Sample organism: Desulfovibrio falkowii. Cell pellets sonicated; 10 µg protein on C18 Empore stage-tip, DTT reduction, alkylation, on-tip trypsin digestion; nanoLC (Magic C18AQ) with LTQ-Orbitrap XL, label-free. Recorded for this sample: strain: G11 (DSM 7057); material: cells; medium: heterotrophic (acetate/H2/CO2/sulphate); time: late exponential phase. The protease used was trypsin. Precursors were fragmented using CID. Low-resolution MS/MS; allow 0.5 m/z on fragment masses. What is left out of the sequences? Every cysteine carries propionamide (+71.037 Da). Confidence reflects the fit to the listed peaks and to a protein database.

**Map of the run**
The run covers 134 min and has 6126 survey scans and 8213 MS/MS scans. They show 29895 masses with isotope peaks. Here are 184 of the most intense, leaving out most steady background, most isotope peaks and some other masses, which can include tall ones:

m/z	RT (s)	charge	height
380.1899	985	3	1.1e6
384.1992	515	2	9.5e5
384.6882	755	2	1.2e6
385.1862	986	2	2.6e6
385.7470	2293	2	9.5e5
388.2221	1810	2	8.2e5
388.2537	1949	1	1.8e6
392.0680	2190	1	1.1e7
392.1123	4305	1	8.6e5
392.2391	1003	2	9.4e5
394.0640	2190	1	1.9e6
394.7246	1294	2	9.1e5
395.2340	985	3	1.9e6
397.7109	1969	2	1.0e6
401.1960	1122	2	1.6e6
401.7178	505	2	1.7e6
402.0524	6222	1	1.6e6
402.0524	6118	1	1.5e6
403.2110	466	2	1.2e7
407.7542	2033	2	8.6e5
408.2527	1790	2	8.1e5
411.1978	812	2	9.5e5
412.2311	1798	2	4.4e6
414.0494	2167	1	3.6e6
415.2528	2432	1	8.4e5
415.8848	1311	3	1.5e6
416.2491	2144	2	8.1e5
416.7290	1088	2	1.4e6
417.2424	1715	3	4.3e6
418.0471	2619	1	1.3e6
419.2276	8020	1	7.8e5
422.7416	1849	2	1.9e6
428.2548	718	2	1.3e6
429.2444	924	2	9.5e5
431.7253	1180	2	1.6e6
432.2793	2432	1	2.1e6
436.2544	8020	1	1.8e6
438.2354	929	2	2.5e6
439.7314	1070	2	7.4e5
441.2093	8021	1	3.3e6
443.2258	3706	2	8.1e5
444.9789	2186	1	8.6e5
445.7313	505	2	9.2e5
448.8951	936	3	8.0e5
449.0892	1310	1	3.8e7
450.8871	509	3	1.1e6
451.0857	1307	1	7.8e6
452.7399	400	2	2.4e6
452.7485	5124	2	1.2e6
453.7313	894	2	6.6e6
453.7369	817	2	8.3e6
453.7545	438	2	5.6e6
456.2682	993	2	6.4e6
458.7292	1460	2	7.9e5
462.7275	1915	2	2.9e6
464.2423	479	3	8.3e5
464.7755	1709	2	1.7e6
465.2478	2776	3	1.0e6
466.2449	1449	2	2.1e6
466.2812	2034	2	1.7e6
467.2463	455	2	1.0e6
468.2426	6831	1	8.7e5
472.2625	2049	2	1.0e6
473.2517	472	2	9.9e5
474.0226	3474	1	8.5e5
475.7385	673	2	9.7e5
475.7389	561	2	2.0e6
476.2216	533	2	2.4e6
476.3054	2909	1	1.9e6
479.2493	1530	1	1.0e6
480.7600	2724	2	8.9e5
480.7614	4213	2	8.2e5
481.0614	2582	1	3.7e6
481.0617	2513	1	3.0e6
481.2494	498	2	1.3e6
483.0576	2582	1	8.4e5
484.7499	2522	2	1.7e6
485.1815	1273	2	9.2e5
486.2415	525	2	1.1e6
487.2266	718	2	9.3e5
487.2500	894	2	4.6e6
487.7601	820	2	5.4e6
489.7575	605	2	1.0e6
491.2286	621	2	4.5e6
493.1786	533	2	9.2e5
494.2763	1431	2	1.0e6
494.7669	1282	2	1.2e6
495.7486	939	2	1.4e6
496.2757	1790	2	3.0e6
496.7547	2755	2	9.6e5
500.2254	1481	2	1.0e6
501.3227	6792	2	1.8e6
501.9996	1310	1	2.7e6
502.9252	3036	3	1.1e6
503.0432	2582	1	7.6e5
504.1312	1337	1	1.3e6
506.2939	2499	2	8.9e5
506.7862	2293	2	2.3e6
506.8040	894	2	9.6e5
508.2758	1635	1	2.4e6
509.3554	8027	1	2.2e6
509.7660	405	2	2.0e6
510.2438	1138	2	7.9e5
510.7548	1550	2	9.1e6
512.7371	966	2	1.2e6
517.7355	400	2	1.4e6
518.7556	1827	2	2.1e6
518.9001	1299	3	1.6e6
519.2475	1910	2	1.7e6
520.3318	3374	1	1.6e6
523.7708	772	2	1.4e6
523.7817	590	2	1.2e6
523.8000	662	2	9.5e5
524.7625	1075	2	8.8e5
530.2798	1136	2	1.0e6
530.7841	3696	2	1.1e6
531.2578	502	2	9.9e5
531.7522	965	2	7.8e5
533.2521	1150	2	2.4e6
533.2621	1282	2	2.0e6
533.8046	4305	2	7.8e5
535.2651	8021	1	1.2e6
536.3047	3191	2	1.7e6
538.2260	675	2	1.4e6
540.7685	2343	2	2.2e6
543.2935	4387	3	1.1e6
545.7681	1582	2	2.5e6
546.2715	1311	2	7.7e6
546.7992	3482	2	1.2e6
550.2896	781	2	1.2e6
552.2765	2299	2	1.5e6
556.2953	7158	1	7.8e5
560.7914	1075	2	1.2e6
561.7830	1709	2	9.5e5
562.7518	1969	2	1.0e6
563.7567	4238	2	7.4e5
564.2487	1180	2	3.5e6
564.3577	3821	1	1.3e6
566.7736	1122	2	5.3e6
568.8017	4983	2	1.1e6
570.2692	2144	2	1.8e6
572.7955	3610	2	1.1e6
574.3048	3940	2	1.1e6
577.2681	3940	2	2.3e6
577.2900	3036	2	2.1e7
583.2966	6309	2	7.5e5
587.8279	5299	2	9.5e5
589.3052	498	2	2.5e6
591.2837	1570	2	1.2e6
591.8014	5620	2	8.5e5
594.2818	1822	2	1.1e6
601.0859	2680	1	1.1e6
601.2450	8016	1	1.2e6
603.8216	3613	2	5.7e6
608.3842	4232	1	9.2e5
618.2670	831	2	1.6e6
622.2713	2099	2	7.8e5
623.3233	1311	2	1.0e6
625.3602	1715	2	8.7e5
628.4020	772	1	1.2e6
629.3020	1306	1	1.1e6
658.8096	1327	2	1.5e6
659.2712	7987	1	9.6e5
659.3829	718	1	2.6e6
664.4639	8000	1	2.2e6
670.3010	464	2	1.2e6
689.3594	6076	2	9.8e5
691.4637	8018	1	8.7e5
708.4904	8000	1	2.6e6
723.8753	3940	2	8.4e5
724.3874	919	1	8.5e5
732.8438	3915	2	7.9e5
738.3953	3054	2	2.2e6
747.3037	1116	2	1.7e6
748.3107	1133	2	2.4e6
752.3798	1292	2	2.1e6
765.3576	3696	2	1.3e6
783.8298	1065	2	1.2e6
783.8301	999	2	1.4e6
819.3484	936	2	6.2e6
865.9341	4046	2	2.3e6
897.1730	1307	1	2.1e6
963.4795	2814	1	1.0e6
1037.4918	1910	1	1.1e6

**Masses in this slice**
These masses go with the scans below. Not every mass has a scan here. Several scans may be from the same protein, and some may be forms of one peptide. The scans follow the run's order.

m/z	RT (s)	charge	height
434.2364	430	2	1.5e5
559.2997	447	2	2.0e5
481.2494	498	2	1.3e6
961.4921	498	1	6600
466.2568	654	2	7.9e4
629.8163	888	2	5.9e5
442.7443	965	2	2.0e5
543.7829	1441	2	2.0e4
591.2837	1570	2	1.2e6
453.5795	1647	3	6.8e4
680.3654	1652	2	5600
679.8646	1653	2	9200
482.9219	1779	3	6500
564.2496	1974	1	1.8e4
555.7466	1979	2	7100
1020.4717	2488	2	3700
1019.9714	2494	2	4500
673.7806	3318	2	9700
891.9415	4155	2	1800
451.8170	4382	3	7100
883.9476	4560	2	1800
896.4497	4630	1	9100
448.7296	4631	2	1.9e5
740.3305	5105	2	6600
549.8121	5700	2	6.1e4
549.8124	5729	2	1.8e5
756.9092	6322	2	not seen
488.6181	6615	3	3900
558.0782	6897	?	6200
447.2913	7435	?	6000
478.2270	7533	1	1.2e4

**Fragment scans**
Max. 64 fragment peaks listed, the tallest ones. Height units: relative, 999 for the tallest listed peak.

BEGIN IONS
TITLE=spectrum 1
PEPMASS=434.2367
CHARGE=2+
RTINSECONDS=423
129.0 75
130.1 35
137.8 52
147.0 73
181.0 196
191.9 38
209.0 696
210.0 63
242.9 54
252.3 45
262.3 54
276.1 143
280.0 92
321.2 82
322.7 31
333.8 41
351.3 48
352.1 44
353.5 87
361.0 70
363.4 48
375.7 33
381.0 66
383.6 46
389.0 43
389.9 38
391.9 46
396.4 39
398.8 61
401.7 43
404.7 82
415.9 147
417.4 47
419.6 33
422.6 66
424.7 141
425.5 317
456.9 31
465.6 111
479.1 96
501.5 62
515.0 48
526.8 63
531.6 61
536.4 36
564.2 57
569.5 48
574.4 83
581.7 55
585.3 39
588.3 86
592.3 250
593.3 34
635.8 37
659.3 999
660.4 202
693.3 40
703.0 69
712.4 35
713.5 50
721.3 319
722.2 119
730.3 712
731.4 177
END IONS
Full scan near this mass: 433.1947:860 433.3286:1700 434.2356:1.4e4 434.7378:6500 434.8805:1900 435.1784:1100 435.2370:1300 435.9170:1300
Peptide matches:
#1 HAAAQLEK - 99%
Protein: Large ribosomal subunit protein uL29 (rpmC, A0ABQ0E9A6)
Annotation: y1 = 147.0, y2 = 276.1, y5 = 588.3, y6 = 659.3, y7 = 730.3, b2 = 209.0, b3 = 280.0, b5 = 479.1, b6 = 592.3, b7 = 721.3, y1-H2O = 129.0, y6-H2O++ = 321.2, y7-H2O = 712.4, a2 = 181.0, a6 = 564.2, a7 = 693.3, precursor-H2O++ = 425.5, b6 iso1 = 593.3, y6 iso1 = 660.4, b7 iso1 = 722.2, y7 iso1 = 731.4

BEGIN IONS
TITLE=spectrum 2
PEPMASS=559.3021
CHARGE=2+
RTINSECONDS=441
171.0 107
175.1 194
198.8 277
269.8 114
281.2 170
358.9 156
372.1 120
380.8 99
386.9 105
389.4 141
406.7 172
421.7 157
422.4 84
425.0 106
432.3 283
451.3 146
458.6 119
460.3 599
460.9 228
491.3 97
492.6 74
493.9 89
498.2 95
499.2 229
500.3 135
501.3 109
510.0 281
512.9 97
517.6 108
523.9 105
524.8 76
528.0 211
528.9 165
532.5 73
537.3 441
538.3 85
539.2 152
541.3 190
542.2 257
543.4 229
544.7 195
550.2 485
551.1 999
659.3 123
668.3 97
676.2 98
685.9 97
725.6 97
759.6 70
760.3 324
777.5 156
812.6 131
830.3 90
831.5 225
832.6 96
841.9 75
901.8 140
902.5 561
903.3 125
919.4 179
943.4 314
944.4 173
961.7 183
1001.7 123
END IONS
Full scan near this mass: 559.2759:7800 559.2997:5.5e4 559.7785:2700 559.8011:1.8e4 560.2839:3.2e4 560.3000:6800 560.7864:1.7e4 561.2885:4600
Peptide matches:
#1 VVAATDETRR - 99%
Protein: Small ribosomal subunit protein bS16 (rpsP, A0ABQ0E5C9)
Annotation: y1 = 175.1, y3 = 432.3, y5 = 676.2, y8 = 919.4, y8++ = 460.3, b9 = 943.4, y6-NH3 = 760.3, b6-H2O = 539.2, b7-H2O = 668.3, a2 = 171.0, precursor-H2O++ = 550.2, precursor-NH3++ = 551.1, b9 iso1 = 944.4

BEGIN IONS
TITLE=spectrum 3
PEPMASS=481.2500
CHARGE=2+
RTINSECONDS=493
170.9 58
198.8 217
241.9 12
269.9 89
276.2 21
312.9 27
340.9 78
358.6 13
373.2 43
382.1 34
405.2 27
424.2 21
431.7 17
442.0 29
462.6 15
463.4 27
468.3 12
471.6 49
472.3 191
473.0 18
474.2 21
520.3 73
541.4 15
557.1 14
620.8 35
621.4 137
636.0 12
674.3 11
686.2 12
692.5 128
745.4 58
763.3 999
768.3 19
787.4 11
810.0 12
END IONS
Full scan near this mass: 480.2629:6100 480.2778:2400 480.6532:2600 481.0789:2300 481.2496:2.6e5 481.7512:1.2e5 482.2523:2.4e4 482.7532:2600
Compared with scan 2, this peptide measures about 156.10 Da lighter. Moved by the same mass, divided by the ion's charge: scan 2's y3 to 276.2 (y2 here), y5 to 520.3 (y4 here), y8 to 763.3 (y7 here), y8++ to 382.1 (y7++ here).
Peptide matches:
#1 VVAATDETR - 99%
Protein: Small ribosomal subunit protein bS16 (rpsP, A0ABQ0E5C9)
Annotation: y2 = 276.2, y3 = 405.2, y4 = 520.3, y5 = 621.4, y6 = 692.5, y7 = 763.3, y7++ = 382.1, b2 = 198.8, b3 = 269.9, y7-H2O = 745.4, y7-H2O++ = 373.2, b5-H2O = 424.2, precursor-H2O++ = 472.3

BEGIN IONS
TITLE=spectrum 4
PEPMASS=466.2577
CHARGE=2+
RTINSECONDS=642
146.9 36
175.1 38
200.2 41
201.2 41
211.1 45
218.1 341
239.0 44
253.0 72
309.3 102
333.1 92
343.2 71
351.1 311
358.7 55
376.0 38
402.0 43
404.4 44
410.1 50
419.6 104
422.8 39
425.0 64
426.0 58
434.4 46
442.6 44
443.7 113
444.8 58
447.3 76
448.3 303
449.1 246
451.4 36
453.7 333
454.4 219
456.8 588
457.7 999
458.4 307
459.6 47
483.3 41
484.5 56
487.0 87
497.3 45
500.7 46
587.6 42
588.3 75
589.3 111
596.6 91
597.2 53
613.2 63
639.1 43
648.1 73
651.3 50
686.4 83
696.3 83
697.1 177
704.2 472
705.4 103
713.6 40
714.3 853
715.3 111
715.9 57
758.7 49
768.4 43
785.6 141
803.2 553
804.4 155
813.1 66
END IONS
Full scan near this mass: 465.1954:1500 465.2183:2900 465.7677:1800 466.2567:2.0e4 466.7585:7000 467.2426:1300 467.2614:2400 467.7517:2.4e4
Peptide matches:
#1 KVDELEAK - 98%
Protein: Uncharacterized protein (Defa_00610, A0ABQ0E4B1)
Annotation: y1 = 146.9, y2 = 218.1, y5 = 589.3, y6 = 704.2, y7 = 803.2, b3 = 343.2, b6 = 714.3, y2-NH3 = 201.2, b2-NH3 = 211.1, b6-H2O = 696.3, b7-NH3 = 768.4, y6-H2O or a6 = 686.4, precursor-H2O++ = 456.8, y6 iso1 = 705.4, b6 iso1 = 715.3, y7 iso1 = 804.4

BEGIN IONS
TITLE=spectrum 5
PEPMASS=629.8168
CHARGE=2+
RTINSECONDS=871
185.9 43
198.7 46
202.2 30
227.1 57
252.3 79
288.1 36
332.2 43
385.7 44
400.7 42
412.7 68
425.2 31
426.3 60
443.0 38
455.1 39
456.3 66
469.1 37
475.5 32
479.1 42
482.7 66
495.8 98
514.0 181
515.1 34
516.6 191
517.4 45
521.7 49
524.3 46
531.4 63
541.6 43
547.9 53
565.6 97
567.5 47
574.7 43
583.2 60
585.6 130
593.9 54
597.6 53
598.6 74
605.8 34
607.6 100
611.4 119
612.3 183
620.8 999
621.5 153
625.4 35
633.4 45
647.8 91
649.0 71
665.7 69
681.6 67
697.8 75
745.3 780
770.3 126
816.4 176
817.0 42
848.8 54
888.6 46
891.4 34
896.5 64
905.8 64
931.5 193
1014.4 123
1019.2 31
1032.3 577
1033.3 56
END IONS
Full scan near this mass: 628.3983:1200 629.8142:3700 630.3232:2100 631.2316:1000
Peptide matches:
#1 IITDAPSDNQGK - 99%
Protein: OsmC family protein (Defa_06160, A0ABQ0E5W6)
Annotation: y3 = 332.2, y7 = 745.3, y8 = 816.4, y9 = 931.5, y10 = 1032.3, y10++ = 516.6, b2 = 227.1, b5 = 514.0, b6 = 611.4, y10-H2O = 1014.4, b4-H2O = 425.2, precursor-H2O++ = 620.8, b5 iso1 = 515.1, y10 iso1 = 1033.3

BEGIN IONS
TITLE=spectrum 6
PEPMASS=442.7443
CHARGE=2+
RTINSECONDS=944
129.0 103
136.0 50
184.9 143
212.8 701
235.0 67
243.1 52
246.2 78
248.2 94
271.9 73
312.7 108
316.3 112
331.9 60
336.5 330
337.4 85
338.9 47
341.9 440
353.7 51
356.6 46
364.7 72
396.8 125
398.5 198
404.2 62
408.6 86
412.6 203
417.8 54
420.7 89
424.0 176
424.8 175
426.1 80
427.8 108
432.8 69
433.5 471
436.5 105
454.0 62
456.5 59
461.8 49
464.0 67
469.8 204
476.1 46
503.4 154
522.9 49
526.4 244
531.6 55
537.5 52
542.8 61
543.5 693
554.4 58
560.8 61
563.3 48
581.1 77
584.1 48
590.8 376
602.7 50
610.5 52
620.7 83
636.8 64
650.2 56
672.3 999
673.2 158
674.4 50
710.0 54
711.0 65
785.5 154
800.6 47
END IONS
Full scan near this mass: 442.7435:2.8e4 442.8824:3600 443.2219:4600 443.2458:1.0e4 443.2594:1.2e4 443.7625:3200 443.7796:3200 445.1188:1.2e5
Peptide matches:
#1 VLEPAEAR - 95%
Protein: Uncharacterized protein (Defa_00610, A0ABQ0E4B1)
Annotation: y2 = 246.2, y5 = 543.5, y6 = 672.3, y6++ = 336.5, y7 = 785.5, b2 = 212.8, b3 = 341.9, a2 = 184.9, precursor-H2O++ = 433.5, y6 iso1 = 673.2

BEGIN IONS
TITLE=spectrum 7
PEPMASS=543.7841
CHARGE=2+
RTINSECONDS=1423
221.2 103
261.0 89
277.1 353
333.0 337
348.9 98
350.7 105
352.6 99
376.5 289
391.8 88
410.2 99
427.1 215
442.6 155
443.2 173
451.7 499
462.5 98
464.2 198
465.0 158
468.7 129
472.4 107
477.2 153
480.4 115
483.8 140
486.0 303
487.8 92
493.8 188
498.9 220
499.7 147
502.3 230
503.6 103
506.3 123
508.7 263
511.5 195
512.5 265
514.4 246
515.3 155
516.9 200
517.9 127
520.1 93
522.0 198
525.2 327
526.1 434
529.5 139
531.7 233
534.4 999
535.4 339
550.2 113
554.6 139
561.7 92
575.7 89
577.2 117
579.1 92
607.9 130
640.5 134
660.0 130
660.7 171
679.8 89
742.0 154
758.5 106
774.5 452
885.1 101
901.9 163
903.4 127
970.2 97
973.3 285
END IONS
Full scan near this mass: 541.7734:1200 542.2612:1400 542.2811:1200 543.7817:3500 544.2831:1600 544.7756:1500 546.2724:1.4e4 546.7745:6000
Peptide matches:
#1 LAQNPVMGEK - 99%
Protein: Glycine/sarcosine/betaine reductase complex component C subunit beta (grdC, A0ABQ0EBV0)
Annotation: y3 = 333.0, y4 = 464.2, y7 = 774.5, y8++ = 451.7, y9 = 973.3, b4 = 427.1, b4-NH3 = 410.2, b5-H2O = 506.3, precursor-H2O++ = 534.4

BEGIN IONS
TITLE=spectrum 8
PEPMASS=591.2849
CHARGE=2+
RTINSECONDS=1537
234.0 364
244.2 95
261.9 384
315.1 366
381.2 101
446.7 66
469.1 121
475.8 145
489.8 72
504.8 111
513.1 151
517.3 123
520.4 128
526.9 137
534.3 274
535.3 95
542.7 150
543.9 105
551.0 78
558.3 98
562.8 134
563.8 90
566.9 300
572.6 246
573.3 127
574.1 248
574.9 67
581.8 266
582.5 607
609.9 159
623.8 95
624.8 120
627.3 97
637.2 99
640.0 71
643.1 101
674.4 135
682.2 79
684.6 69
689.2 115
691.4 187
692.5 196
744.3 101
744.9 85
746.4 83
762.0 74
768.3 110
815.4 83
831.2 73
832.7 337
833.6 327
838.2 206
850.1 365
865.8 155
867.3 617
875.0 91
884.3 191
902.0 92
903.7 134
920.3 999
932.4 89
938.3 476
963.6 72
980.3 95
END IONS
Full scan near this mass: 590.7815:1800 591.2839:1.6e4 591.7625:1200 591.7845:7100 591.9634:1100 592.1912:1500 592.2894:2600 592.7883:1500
Peptide matches:
#1 NFSSCSAVAPK - 99%
Annotation: y3 = 315.1, y7 = 746.4, y9 = 920.3, y10++ = 534.3, b2 = 261.9, b7 = 768.3, b8 = 867.3, b9 = 938.3, a2 = 234.0, precursor-H2O++ = 582.5

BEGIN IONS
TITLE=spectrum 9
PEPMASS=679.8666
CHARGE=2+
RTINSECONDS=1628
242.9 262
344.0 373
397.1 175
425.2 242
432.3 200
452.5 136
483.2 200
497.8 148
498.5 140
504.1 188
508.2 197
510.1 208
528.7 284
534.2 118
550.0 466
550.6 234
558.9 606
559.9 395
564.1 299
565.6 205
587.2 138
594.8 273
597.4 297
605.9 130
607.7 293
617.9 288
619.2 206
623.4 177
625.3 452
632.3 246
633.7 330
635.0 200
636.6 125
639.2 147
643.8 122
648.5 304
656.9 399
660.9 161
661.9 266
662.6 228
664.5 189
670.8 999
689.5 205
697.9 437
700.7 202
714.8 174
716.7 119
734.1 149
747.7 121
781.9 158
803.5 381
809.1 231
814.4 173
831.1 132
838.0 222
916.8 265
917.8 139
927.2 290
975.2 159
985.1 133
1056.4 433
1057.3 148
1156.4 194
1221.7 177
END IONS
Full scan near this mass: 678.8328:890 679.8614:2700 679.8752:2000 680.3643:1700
Peptide matches:
#1 IETVLNEKEQR - 99%
Protein: Large ribosomal subunit protein uL29 (rpmC, A0ABQ0E9A6)
Annotation: y6 = 803.5, y8++ = 508.2, y9++ = 558.9, y10++ = 623.4, b2 = 242.9, b3 = 344.0, b8 = 927.2, b9 = 1056.4, b4-H2O = 425.2, precursor-H2O++ = 670.8, b9 iso1 = 1057.3

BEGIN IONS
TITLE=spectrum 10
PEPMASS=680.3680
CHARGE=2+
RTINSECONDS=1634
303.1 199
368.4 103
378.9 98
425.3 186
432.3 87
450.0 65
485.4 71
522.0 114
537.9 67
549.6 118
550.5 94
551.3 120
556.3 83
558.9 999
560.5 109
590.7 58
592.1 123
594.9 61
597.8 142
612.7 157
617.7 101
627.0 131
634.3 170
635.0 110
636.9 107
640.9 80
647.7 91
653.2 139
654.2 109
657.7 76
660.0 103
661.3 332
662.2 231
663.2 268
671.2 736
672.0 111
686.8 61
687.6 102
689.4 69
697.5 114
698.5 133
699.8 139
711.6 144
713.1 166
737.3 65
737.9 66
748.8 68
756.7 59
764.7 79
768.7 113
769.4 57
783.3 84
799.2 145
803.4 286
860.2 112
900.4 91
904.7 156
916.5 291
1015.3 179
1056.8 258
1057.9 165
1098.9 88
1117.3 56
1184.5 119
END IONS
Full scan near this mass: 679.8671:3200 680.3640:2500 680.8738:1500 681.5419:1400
Peptide matches:
#1 IETVLNEKEQR with an M+1 precursor - 99%
Protein: Large ribosomal subunit protein uL29 (rpmC, A0ABQ0E9A6)
Annotation: y2 = 303.1, y3 = 432.3, y4 = 560.5, y5 = 689.4, y6 = 803.4, y7 = 916.5, y8 = 1015.3, y9++ = 558.9, b5 = 556.3, b7 = 799.2, b10 = 1184.5, b4-H2O = 425.3, b6-NH3 = 653.2, precursor-H2O++ = 671.2

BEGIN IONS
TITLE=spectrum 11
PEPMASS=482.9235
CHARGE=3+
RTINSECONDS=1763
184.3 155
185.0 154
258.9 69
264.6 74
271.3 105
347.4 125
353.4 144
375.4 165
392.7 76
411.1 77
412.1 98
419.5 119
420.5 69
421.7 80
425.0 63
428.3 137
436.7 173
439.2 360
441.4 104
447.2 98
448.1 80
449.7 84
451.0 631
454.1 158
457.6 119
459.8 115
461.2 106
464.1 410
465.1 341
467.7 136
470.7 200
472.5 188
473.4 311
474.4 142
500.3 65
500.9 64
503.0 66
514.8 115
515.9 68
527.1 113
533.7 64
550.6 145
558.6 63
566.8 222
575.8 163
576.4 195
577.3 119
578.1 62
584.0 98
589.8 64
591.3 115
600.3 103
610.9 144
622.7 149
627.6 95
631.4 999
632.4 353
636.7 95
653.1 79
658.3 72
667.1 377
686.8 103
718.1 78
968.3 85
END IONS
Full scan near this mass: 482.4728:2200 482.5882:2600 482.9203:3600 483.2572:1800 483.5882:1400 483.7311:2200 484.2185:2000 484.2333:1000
Peptide matches:
#1 LAEQRQELMTAR with an M+1 precursor - 99%
Protein: Large ribosomal subunit protein uL29 (rpmC, A0ABQ0E9A6)
Annotation: y3 = 347.4, y5 = 591.3, y8++ = 503.0, y9++ = 566.8, y10++ = 631.4, y11++ = 667.1, b2 = 185.0, b7++ = 428.3, b9++ = 550.6, b11++ = 636.7, y4-NH3 = 461.2, b11-H2O++ = 627.6

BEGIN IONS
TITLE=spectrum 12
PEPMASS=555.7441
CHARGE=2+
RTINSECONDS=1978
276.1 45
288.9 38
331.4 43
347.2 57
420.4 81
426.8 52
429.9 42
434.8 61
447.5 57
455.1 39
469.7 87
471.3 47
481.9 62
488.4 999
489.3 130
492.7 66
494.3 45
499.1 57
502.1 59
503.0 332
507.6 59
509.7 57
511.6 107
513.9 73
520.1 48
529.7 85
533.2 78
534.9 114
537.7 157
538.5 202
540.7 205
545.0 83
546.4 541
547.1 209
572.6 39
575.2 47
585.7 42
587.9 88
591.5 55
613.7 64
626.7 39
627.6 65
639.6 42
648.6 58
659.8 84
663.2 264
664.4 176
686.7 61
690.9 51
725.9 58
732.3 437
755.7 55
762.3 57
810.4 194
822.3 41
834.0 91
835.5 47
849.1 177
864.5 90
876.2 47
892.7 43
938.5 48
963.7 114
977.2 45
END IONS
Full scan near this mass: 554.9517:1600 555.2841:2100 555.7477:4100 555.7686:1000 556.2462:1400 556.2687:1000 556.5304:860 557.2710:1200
Peptide matches:
#1 GDQFQDMAAK - 99%
Protein: Elongation factor Ts (tsf, A0ABQ0EB30)
Annotation: y4 = 420.4, y6 = 663.2, y7 = 810.4, y8 = 938.5, y8++ = 469.7, b7 = 822.3, b8-NH3 = 876.2, precursor-H2O++ = 546.4

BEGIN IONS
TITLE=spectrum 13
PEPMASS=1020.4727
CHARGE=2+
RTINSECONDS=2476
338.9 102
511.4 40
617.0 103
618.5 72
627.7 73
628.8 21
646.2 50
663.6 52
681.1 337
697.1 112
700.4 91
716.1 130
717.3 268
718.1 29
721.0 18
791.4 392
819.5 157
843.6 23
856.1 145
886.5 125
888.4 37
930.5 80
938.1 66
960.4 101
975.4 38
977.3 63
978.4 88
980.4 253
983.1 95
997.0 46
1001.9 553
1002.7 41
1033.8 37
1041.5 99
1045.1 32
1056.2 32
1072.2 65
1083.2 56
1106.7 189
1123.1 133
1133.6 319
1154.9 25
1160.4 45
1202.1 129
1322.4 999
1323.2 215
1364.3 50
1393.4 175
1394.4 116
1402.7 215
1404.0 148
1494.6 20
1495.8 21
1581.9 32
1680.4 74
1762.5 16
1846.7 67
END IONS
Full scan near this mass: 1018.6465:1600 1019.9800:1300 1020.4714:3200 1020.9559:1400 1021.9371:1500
Peptide matches:
#1 SGAIESTAPACTSSSPCSLK with an M+1 precursor - 90%
Annotation: y9 = 980.4, y12 = 1322.4, y13 = 1393.4, y13++ = 697.1, y14 = 1494.6, y15++ = 791.4, y16++ = 856.1, b7 = 646.2, b8 = 717.3, b12 = 1160.4, b11-H2O = 1041.5, b18-NH3 = 1762.5, b8 iso1 = 718.1, y13 iso1 = 1394.4

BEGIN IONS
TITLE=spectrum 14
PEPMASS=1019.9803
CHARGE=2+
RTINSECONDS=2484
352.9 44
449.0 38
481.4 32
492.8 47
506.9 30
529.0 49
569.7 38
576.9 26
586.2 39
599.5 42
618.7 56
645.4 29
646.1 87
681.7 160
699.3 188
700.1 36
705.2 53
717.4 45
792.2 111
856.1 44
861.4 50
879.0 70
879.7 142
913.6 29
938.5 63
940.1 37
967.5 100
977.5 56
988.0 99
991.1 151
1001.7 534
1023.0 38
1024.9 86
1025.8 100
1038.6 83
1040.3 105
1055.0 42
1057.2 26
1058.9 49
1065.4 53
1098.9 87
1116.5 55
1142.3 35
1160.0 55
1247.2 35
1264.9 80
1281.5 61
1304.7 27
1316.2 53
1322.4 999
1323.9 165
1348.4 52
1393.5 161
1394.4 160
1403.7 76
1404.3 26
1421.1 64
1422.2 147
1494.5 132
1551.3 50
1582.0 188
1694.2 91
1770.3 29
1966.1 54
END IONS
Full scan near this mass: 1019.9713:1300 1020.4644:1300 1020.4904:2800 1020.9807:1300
Peptide matches:
#1 SGAIESTAPACTSSSPCSLK - 90%
Annotation: y6 = 705.2, y7 = 792.2, y12 = 1322.4, y13 = 1393.5, y14 = 1494.5, b7 = 646.1, b8 = 717.4, b13 = 1247.2, y19-H2O++ = 967.5, b8-H2O = 699.3, b12-H2O = 1142.3, y13 iso1 = 1394.4

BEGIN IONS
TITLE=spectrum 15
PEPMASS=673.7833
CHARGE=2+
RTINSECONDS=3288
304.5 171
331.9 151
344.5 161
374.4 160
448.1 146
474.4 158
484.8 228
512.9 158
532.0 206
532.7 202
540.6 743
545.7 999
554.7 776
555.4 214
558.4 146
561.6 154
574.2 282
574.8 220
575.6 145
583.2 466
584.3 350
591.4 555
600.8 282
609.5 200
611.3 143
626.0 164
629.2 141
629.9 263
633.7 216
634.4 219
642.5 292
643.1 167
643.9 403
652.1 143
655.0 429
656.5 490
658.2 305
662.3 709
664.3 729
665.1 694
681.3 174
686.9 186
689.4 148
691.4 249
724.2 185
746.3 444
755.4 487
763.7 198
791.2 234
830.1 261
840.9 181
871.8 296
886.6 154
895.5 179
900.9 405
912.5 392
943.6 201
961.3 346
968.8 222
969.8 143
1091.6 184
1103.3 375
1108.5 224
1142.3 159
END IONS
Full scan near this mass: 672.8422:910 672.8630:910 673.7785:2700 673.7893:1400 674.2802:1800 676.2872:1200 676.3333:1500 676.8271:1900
Peptide matches:
#1 SRCGPCNTFGY - 99%
Annotation: y9 = 1103.3, b6 = 746.3, b8 = 961.3, b9 = 1108.5, b9++ = 554.7

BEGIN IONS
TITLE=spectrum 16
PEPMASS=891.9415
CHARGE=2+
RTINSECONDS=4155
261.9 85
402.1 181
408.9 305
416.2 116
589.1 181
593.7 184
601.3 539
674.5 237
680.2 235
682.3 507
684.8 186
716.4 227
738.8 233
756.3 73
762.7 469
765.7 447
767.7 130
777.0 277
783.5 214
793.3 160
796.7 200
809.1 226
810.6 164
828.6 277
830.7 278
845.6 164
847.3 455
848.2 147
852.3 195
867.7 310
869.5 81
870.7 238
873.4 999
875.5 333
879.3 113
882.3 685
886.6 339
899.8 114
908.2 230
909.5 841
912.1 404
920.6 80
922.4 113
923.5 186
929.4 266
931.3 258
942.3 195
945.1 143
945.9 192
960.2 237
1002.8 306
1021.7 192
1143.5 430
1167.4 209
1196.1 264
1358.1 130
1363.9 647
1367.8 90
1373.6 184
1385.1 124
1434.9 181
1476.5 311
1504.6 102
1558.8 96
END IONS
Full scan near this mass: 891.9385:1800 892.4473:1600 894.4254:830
Peptide matches:
#1 M(+15.99)NSAPATYTTLVTGPSR - 99%
Protein: Lactate utilization protein (Defa_01980, A0ABQ0E4T8)
Annotation: y8 = 830.7, y13 = 1363.9, y14 = 1434.9, b13 = 1367.8, y8++ or y4 = 416.2

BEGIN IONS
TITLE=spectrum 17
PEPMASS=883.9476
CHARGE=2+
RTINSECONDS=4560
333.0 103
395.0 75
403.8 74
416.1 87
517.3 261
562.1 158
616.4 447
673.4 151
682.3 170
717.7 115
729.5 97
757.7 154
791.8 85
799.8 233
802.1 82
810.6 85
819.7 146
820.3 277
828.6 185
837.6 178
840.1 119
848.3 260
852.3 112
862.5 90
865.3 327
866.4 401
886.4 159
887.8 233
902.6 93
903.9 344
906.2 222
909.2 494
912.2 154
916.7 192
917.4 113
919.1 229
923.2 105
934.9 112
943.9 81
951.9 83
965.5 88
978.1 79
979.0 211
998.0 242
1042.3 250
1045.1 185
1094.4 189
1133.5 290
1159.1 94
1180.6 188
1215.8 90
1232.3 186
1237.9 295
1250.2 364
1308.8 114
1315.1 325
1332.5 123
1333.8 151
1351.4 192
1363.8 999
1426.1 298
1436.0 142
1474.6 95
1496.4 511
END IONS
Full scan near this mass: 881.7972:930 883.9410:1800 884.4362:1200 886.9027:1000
Peptide matches:
#1 MNSAPATYTTLVTGPSR - 90%
Protein: Lactate utilization protein (Defa_01980, A0ABQ0E4T8)
Annotation: y4 = 416.1, y5 = 517.3, y6 = 616.4, y7 = 729.5, y10 = 1094.4, y13 = 1363.8, y13++ = 682.3, y14++ = 717.7, b3 = 333.0, b11-H2O = 1133.5, b7 or y13-H2O++ = 673.4

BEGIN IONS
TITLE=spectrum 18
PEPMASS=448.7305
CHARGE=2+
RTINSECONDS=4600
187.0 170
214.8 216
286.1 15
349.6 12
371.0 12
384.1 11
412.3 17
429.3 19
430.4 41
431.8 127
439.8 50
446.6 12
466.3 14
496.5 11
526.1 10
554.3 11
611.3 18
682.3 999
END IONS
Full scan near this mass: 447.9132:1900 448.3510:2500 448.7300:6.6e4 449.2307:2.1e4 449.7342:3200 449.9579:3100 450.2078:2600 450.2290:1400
Peptide matches:
#1 TIADMFAK - 90%
Protein: PsbP C-terminal domain-containing protein (Defa_08680, A0ABQ0E6M1)
Annotation: y6 = 682.3, b2 = 214.8, a2 = 187.0, precursor-H2O++ = 439.8

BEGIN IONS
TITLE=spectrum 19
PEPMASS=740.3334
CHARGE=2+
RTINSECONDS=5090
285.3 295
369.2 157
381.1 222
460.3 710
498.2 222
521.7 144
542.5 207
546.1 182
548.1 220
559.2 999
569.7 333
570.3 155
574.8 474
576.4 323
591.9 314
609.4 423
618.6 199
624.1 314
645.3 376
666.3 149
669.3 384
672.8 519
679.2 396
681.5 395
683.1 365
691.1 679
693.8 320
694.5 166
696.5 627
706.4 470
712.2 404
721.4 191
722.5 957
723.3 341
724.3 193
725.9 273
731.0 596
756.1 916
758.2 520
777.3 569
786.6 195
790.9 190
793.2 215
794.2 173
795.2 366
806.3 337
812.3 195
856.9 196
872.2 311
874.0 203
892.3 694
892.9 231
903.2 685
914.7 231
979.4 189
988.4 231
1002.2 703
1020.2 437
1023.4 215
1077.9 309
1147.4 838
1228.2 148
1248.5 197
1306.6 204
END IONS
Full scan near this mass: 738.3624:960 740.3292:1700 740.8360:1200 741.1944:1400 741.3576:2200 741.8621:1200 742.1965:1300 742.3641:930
Peptide matches:
#1 EGQSWDAFVNNGR - 99%
Protein: Uncharacterized protein (Defa_00610, A0ABQ0E4B1)
Annotation: y4 = 460.3, y5 = 559.2, y6 = 706.4, y7 = 777.3, y8 = 892.3, b9 = 1020.2, b11 = 1248.5, b5-H2O = 570.3, precursor-H2O++ = 731.0

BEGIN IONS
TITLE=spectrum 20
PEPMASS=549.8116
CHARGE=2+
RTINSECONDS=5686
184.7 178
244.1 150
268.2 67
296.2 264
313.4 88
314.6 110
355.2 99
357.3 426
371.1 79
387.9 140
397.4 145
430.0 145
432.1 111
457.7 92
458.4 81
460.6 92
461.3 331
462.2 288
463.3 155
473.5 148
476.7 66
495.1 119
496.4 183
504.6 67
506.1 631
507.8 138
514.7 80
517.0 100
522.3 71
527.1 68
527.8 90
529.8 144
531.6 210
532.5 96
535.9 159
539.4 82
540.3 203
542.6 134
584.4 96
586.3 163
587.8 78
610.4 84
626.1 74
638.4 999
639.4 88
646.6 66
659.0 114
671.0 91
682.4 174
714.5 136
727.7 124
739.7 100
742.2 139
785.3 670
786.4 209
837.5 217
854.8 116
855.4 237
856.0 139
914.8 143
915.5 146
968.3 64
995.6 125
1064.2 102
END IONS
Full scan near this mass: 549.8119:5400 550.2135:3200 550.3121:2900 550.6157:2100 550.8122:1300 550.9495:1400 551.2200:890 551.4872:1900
Peptide matches:
#1 SPEFPALLPK - 99%
Protein: PsbP C-terminal domain-containing protein (Defa_08680, A0ABQ0E6M1)
Annotation: y2 = 244.1, y3 = 357.3, y6 = 638.4, y7 = 785.3, y8++ = 457.7, y9++ = 506.1, b4 = 461.3, b7 = 742.2, b8 = 855.4, b3-H2O = 296.2, b5-H2O = 540.3, b8-H2O = 837.5, y6 iso1 = 639.4, y7 iso1 = 786.4

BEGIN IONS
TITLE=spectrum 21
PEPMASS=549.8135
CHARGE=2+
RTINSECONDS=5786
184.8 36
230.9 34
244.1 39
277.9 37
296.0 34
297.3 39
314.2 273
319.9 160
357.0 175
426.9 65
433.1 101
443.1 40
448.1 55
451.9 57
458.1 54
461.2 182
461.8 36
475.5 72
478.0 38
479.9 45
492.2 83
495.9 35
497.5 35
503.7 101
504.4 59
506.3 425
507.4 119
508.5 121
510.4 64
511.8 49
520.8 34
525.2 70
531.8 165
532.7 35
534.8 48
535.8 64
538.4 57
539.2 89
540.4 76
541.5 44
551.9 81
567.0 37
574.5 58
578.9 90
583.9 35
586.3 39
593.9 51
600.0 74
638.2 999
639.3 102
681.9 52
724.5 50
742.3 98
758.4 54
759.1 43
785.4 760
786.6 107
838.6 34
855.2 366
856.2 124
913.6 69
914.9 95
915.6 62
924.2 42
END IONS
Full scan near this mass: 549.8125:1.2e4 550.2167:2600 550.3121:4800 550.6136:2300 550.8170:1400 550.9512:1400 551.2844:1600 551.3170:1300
Same precursor as scan 20, but 2 min later. The peaks in common include scan 20's b4, b7, b8, y2, y3, y6, y7 and y9++.
Peptide matches:
#1 SPEFPALLPK - 99%
Protein: PsbP C-terminal domain-containing protein (Defa_08680, A0ABQ0E6M1)
Annotation: y2 = 244.1, y3 = 357.0, y6 = 638.2, y6++ = 319.9, y7 = 785.4, y9++ = 506.3, b3 = 314.2, b4 = 461.2, b7 = 742.3, b8 = 855.2, b3-H2O = 296.0, b4-H2O = 443.1, a4 = 433.1, y6 iso1 = 639.3, y7 iso1 = 786.6, b8 iso1 = 856.2

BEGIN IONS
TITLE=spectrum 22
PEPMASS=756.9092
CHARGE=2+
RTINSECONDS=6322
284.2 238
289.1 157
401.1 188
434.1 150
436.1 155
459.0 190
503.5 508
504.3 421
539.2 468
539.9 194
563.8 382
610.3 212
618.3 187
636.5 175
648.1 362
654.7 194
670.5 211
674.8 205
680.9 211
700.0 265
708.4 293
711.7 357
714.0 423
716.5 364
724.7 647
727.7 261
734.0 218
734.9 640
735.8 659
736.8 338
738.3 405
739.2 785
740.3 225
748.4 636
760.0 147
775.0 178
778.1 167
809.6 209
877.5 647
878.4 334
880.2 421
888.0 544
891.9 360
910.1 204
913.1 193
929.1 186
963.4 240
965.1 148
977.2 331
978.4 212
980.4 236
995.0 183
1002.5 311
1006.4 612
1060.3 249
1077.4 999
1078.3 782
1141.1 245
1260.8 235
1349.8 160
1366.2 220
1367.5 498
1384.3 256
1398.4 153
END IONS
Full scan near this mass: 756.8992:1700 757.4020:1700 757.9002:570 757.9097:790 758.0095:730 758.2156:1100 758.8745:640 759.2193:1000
Peptide matches:
#1 PPVNQELVEAFAAK - 99%
Protein: Lactate utilization protein (Defa_01980, A0ABQ0E4T8)
Annotation: y3 = 289.1, y4 = 436.1, y6 = 636.5, y9 = 977.2, y11++ = 610.3, y13++ = 708.4, b7 = 778.1, b8 = 877.5, b9 = 1006.4, b10 = 1077.4, y6-H2O = 618.3, b10-NH3 = 1060.3, b8 iso1 = 878.4, b10 iso1 = 1078.3

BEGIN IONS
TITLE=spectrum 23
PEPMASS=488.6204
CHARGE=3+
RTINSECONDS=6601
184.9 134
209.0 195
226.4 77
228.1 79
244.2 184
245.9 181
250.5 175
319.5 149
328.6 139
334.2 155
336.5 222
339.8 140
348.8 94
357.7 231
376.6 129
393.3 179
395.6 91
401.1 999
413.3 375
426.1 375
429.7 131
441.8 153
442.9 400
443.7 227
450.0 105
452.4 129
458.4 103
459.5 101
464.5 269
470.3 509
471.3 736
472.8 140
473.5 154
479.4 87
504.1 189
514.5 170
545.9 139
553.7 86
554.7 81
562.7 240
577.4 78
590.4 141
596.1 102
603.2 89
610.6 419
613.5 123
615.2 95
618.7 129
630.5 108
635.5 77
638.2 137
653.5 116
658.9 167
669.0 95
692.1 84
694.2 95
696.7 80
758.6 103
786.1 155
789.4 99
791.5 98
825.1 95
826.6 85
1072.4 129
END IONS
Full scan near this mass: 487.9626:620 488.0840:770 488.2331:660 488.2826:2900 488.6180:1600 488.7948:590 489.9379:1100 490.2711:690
Peptide matches:
#1 HVKSPEFPALLPK with an M+1 precursor - 99%
Protein: PsbP C-terminal domain-containing protein (Defa_08680, A0ABQ0E6M1)
Annotation: y2 = 244.2, y4 = 470.3, y7++ = 393.3, y12+++ = 442.9, b6++ = 339.8, b7++ = 413.3, b10++ = 553.7, b11++ = 610.6, b12++ = 658.9, y2-H2O = 226.4, b4 or y4-H2O = 452.4

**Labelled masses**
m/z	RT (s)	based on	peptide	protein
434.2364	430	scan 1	HAAAQLEK	rpmC
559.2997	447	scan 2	VVAATDETRR	rpsP
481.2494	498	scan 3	VVAATDETR	rpsP
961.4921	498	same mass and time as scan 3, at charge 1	VVAATDETR	rpsP
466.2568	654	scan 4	KVDELEAK	Uncharacterized protein (A0ABQ0E4B1)
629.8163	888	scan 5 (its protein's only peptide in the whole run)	IITDAPSDNQGK	OsmC family protein (A0ABQ0E5W6) (rests on one peptide)
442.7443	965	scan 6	VLEPAEAR	Uncharacterized protein (A0ABQ0E4B1)
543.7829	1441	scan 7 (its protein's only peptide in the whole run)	LAQNPVMGEK	grdC (rests on one peptide)
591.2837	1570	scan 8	NFSSCSAVAPK	-
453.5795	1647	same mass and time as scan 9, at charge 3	IETVLNEKEQR	rpmC
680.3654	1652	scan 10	IETVLNEKEQR with an M+1 precursor	rpmC
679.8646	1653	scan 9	IETVLNEKEQR	rpmC
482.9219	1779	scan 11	LAEQRQELMTAR with an M+1 precursor	rpmC
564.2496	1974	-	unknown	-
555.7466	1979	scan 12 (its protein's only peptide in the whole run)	GDQFQDMAAK	tsf (rests on one peptide)
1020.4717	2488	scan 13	SGAIESTAPACTSSSPCSLK with an M+1 precursor	-
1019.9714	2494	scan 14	SGAIESTAPACTSSSPCSLK	-
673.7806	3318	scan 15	SRCGPCNTFGY	-
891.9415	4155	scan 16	M(+15.99)NSAPATYTTLVTGPSR	Lactate utilization protein (A0ABQ0E4T8)
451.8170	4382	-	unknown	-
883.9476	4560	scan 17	MNSAPATYTTLVTGPSR	Lactate utilization protein (A0ABQ0E4T8)
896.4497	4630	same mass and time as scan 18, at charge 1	TIADMFAK	PsbP C-terminal domain-containing protein (A0ABQ0E6M1)
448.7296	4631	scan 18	TIADMFAK	PsbP C-terminal domain-containing protein (A0ABQ0E6M1)
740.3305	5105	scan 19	EGQSWDAFVNNGR	Uncharacterized protein (A0ABQ0E4B1)
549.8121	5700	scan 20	SPEFPALLPK	PsbP C-terminal domain-containing protein (A0ABQ0E6M1)
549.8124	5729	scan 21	SPEFPALLPK	PsbP C-terminal domain-containing protein (A0ABQ0E6M1)
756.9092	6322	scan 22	PPVNQELVEAFAAK	Lactate utilization protein (A0ABQ0E4T8)
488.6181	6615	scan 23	HVKSPEFPALLPK with an M+1 precursor	PsbP C-terminal domain-containing protein (A0ABQ0E6M1)
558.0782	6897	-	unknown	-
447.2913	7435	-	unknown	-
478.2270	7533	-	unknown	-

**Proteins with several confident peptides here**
- Scans 1, 9, 10 and 11: 3 peptides of Large ribosomal subunit protein uL29 (rpmC, A0ABQ0E9A6). These scans cover residues 30-41, 44-51 and 65-75 of its 76 residues.
- Scans 2 and 3: 2 peptides of Small ribosomal subunit protein bS16 (rpsP, A0ABQ0E5C9). These scans cover residues 20-29 of its 79 residues.
- Scans 4, 6 and 19: 3 peptides of Uncharacterized protein (Defa_00610, A0ABQ0E4B1). These scans cover residues 69-81, 131-138 and 145-152 of its 241 residues.
- Scans 16, 17 and 22: 2 peptides of Lactate utilization protein (Defa_01980, A0ABQ0E4T8). These scans cover residues 2-15 and 169-185 of its 210 residues.
- Scans 18, 20, 21 and 23: 3 peptides of PsbP C-terminal domain-containing protein (Defa_08680, A0ABQ0E6M1). These scans cover residues 76-83 and 139-151 of its 151 residues.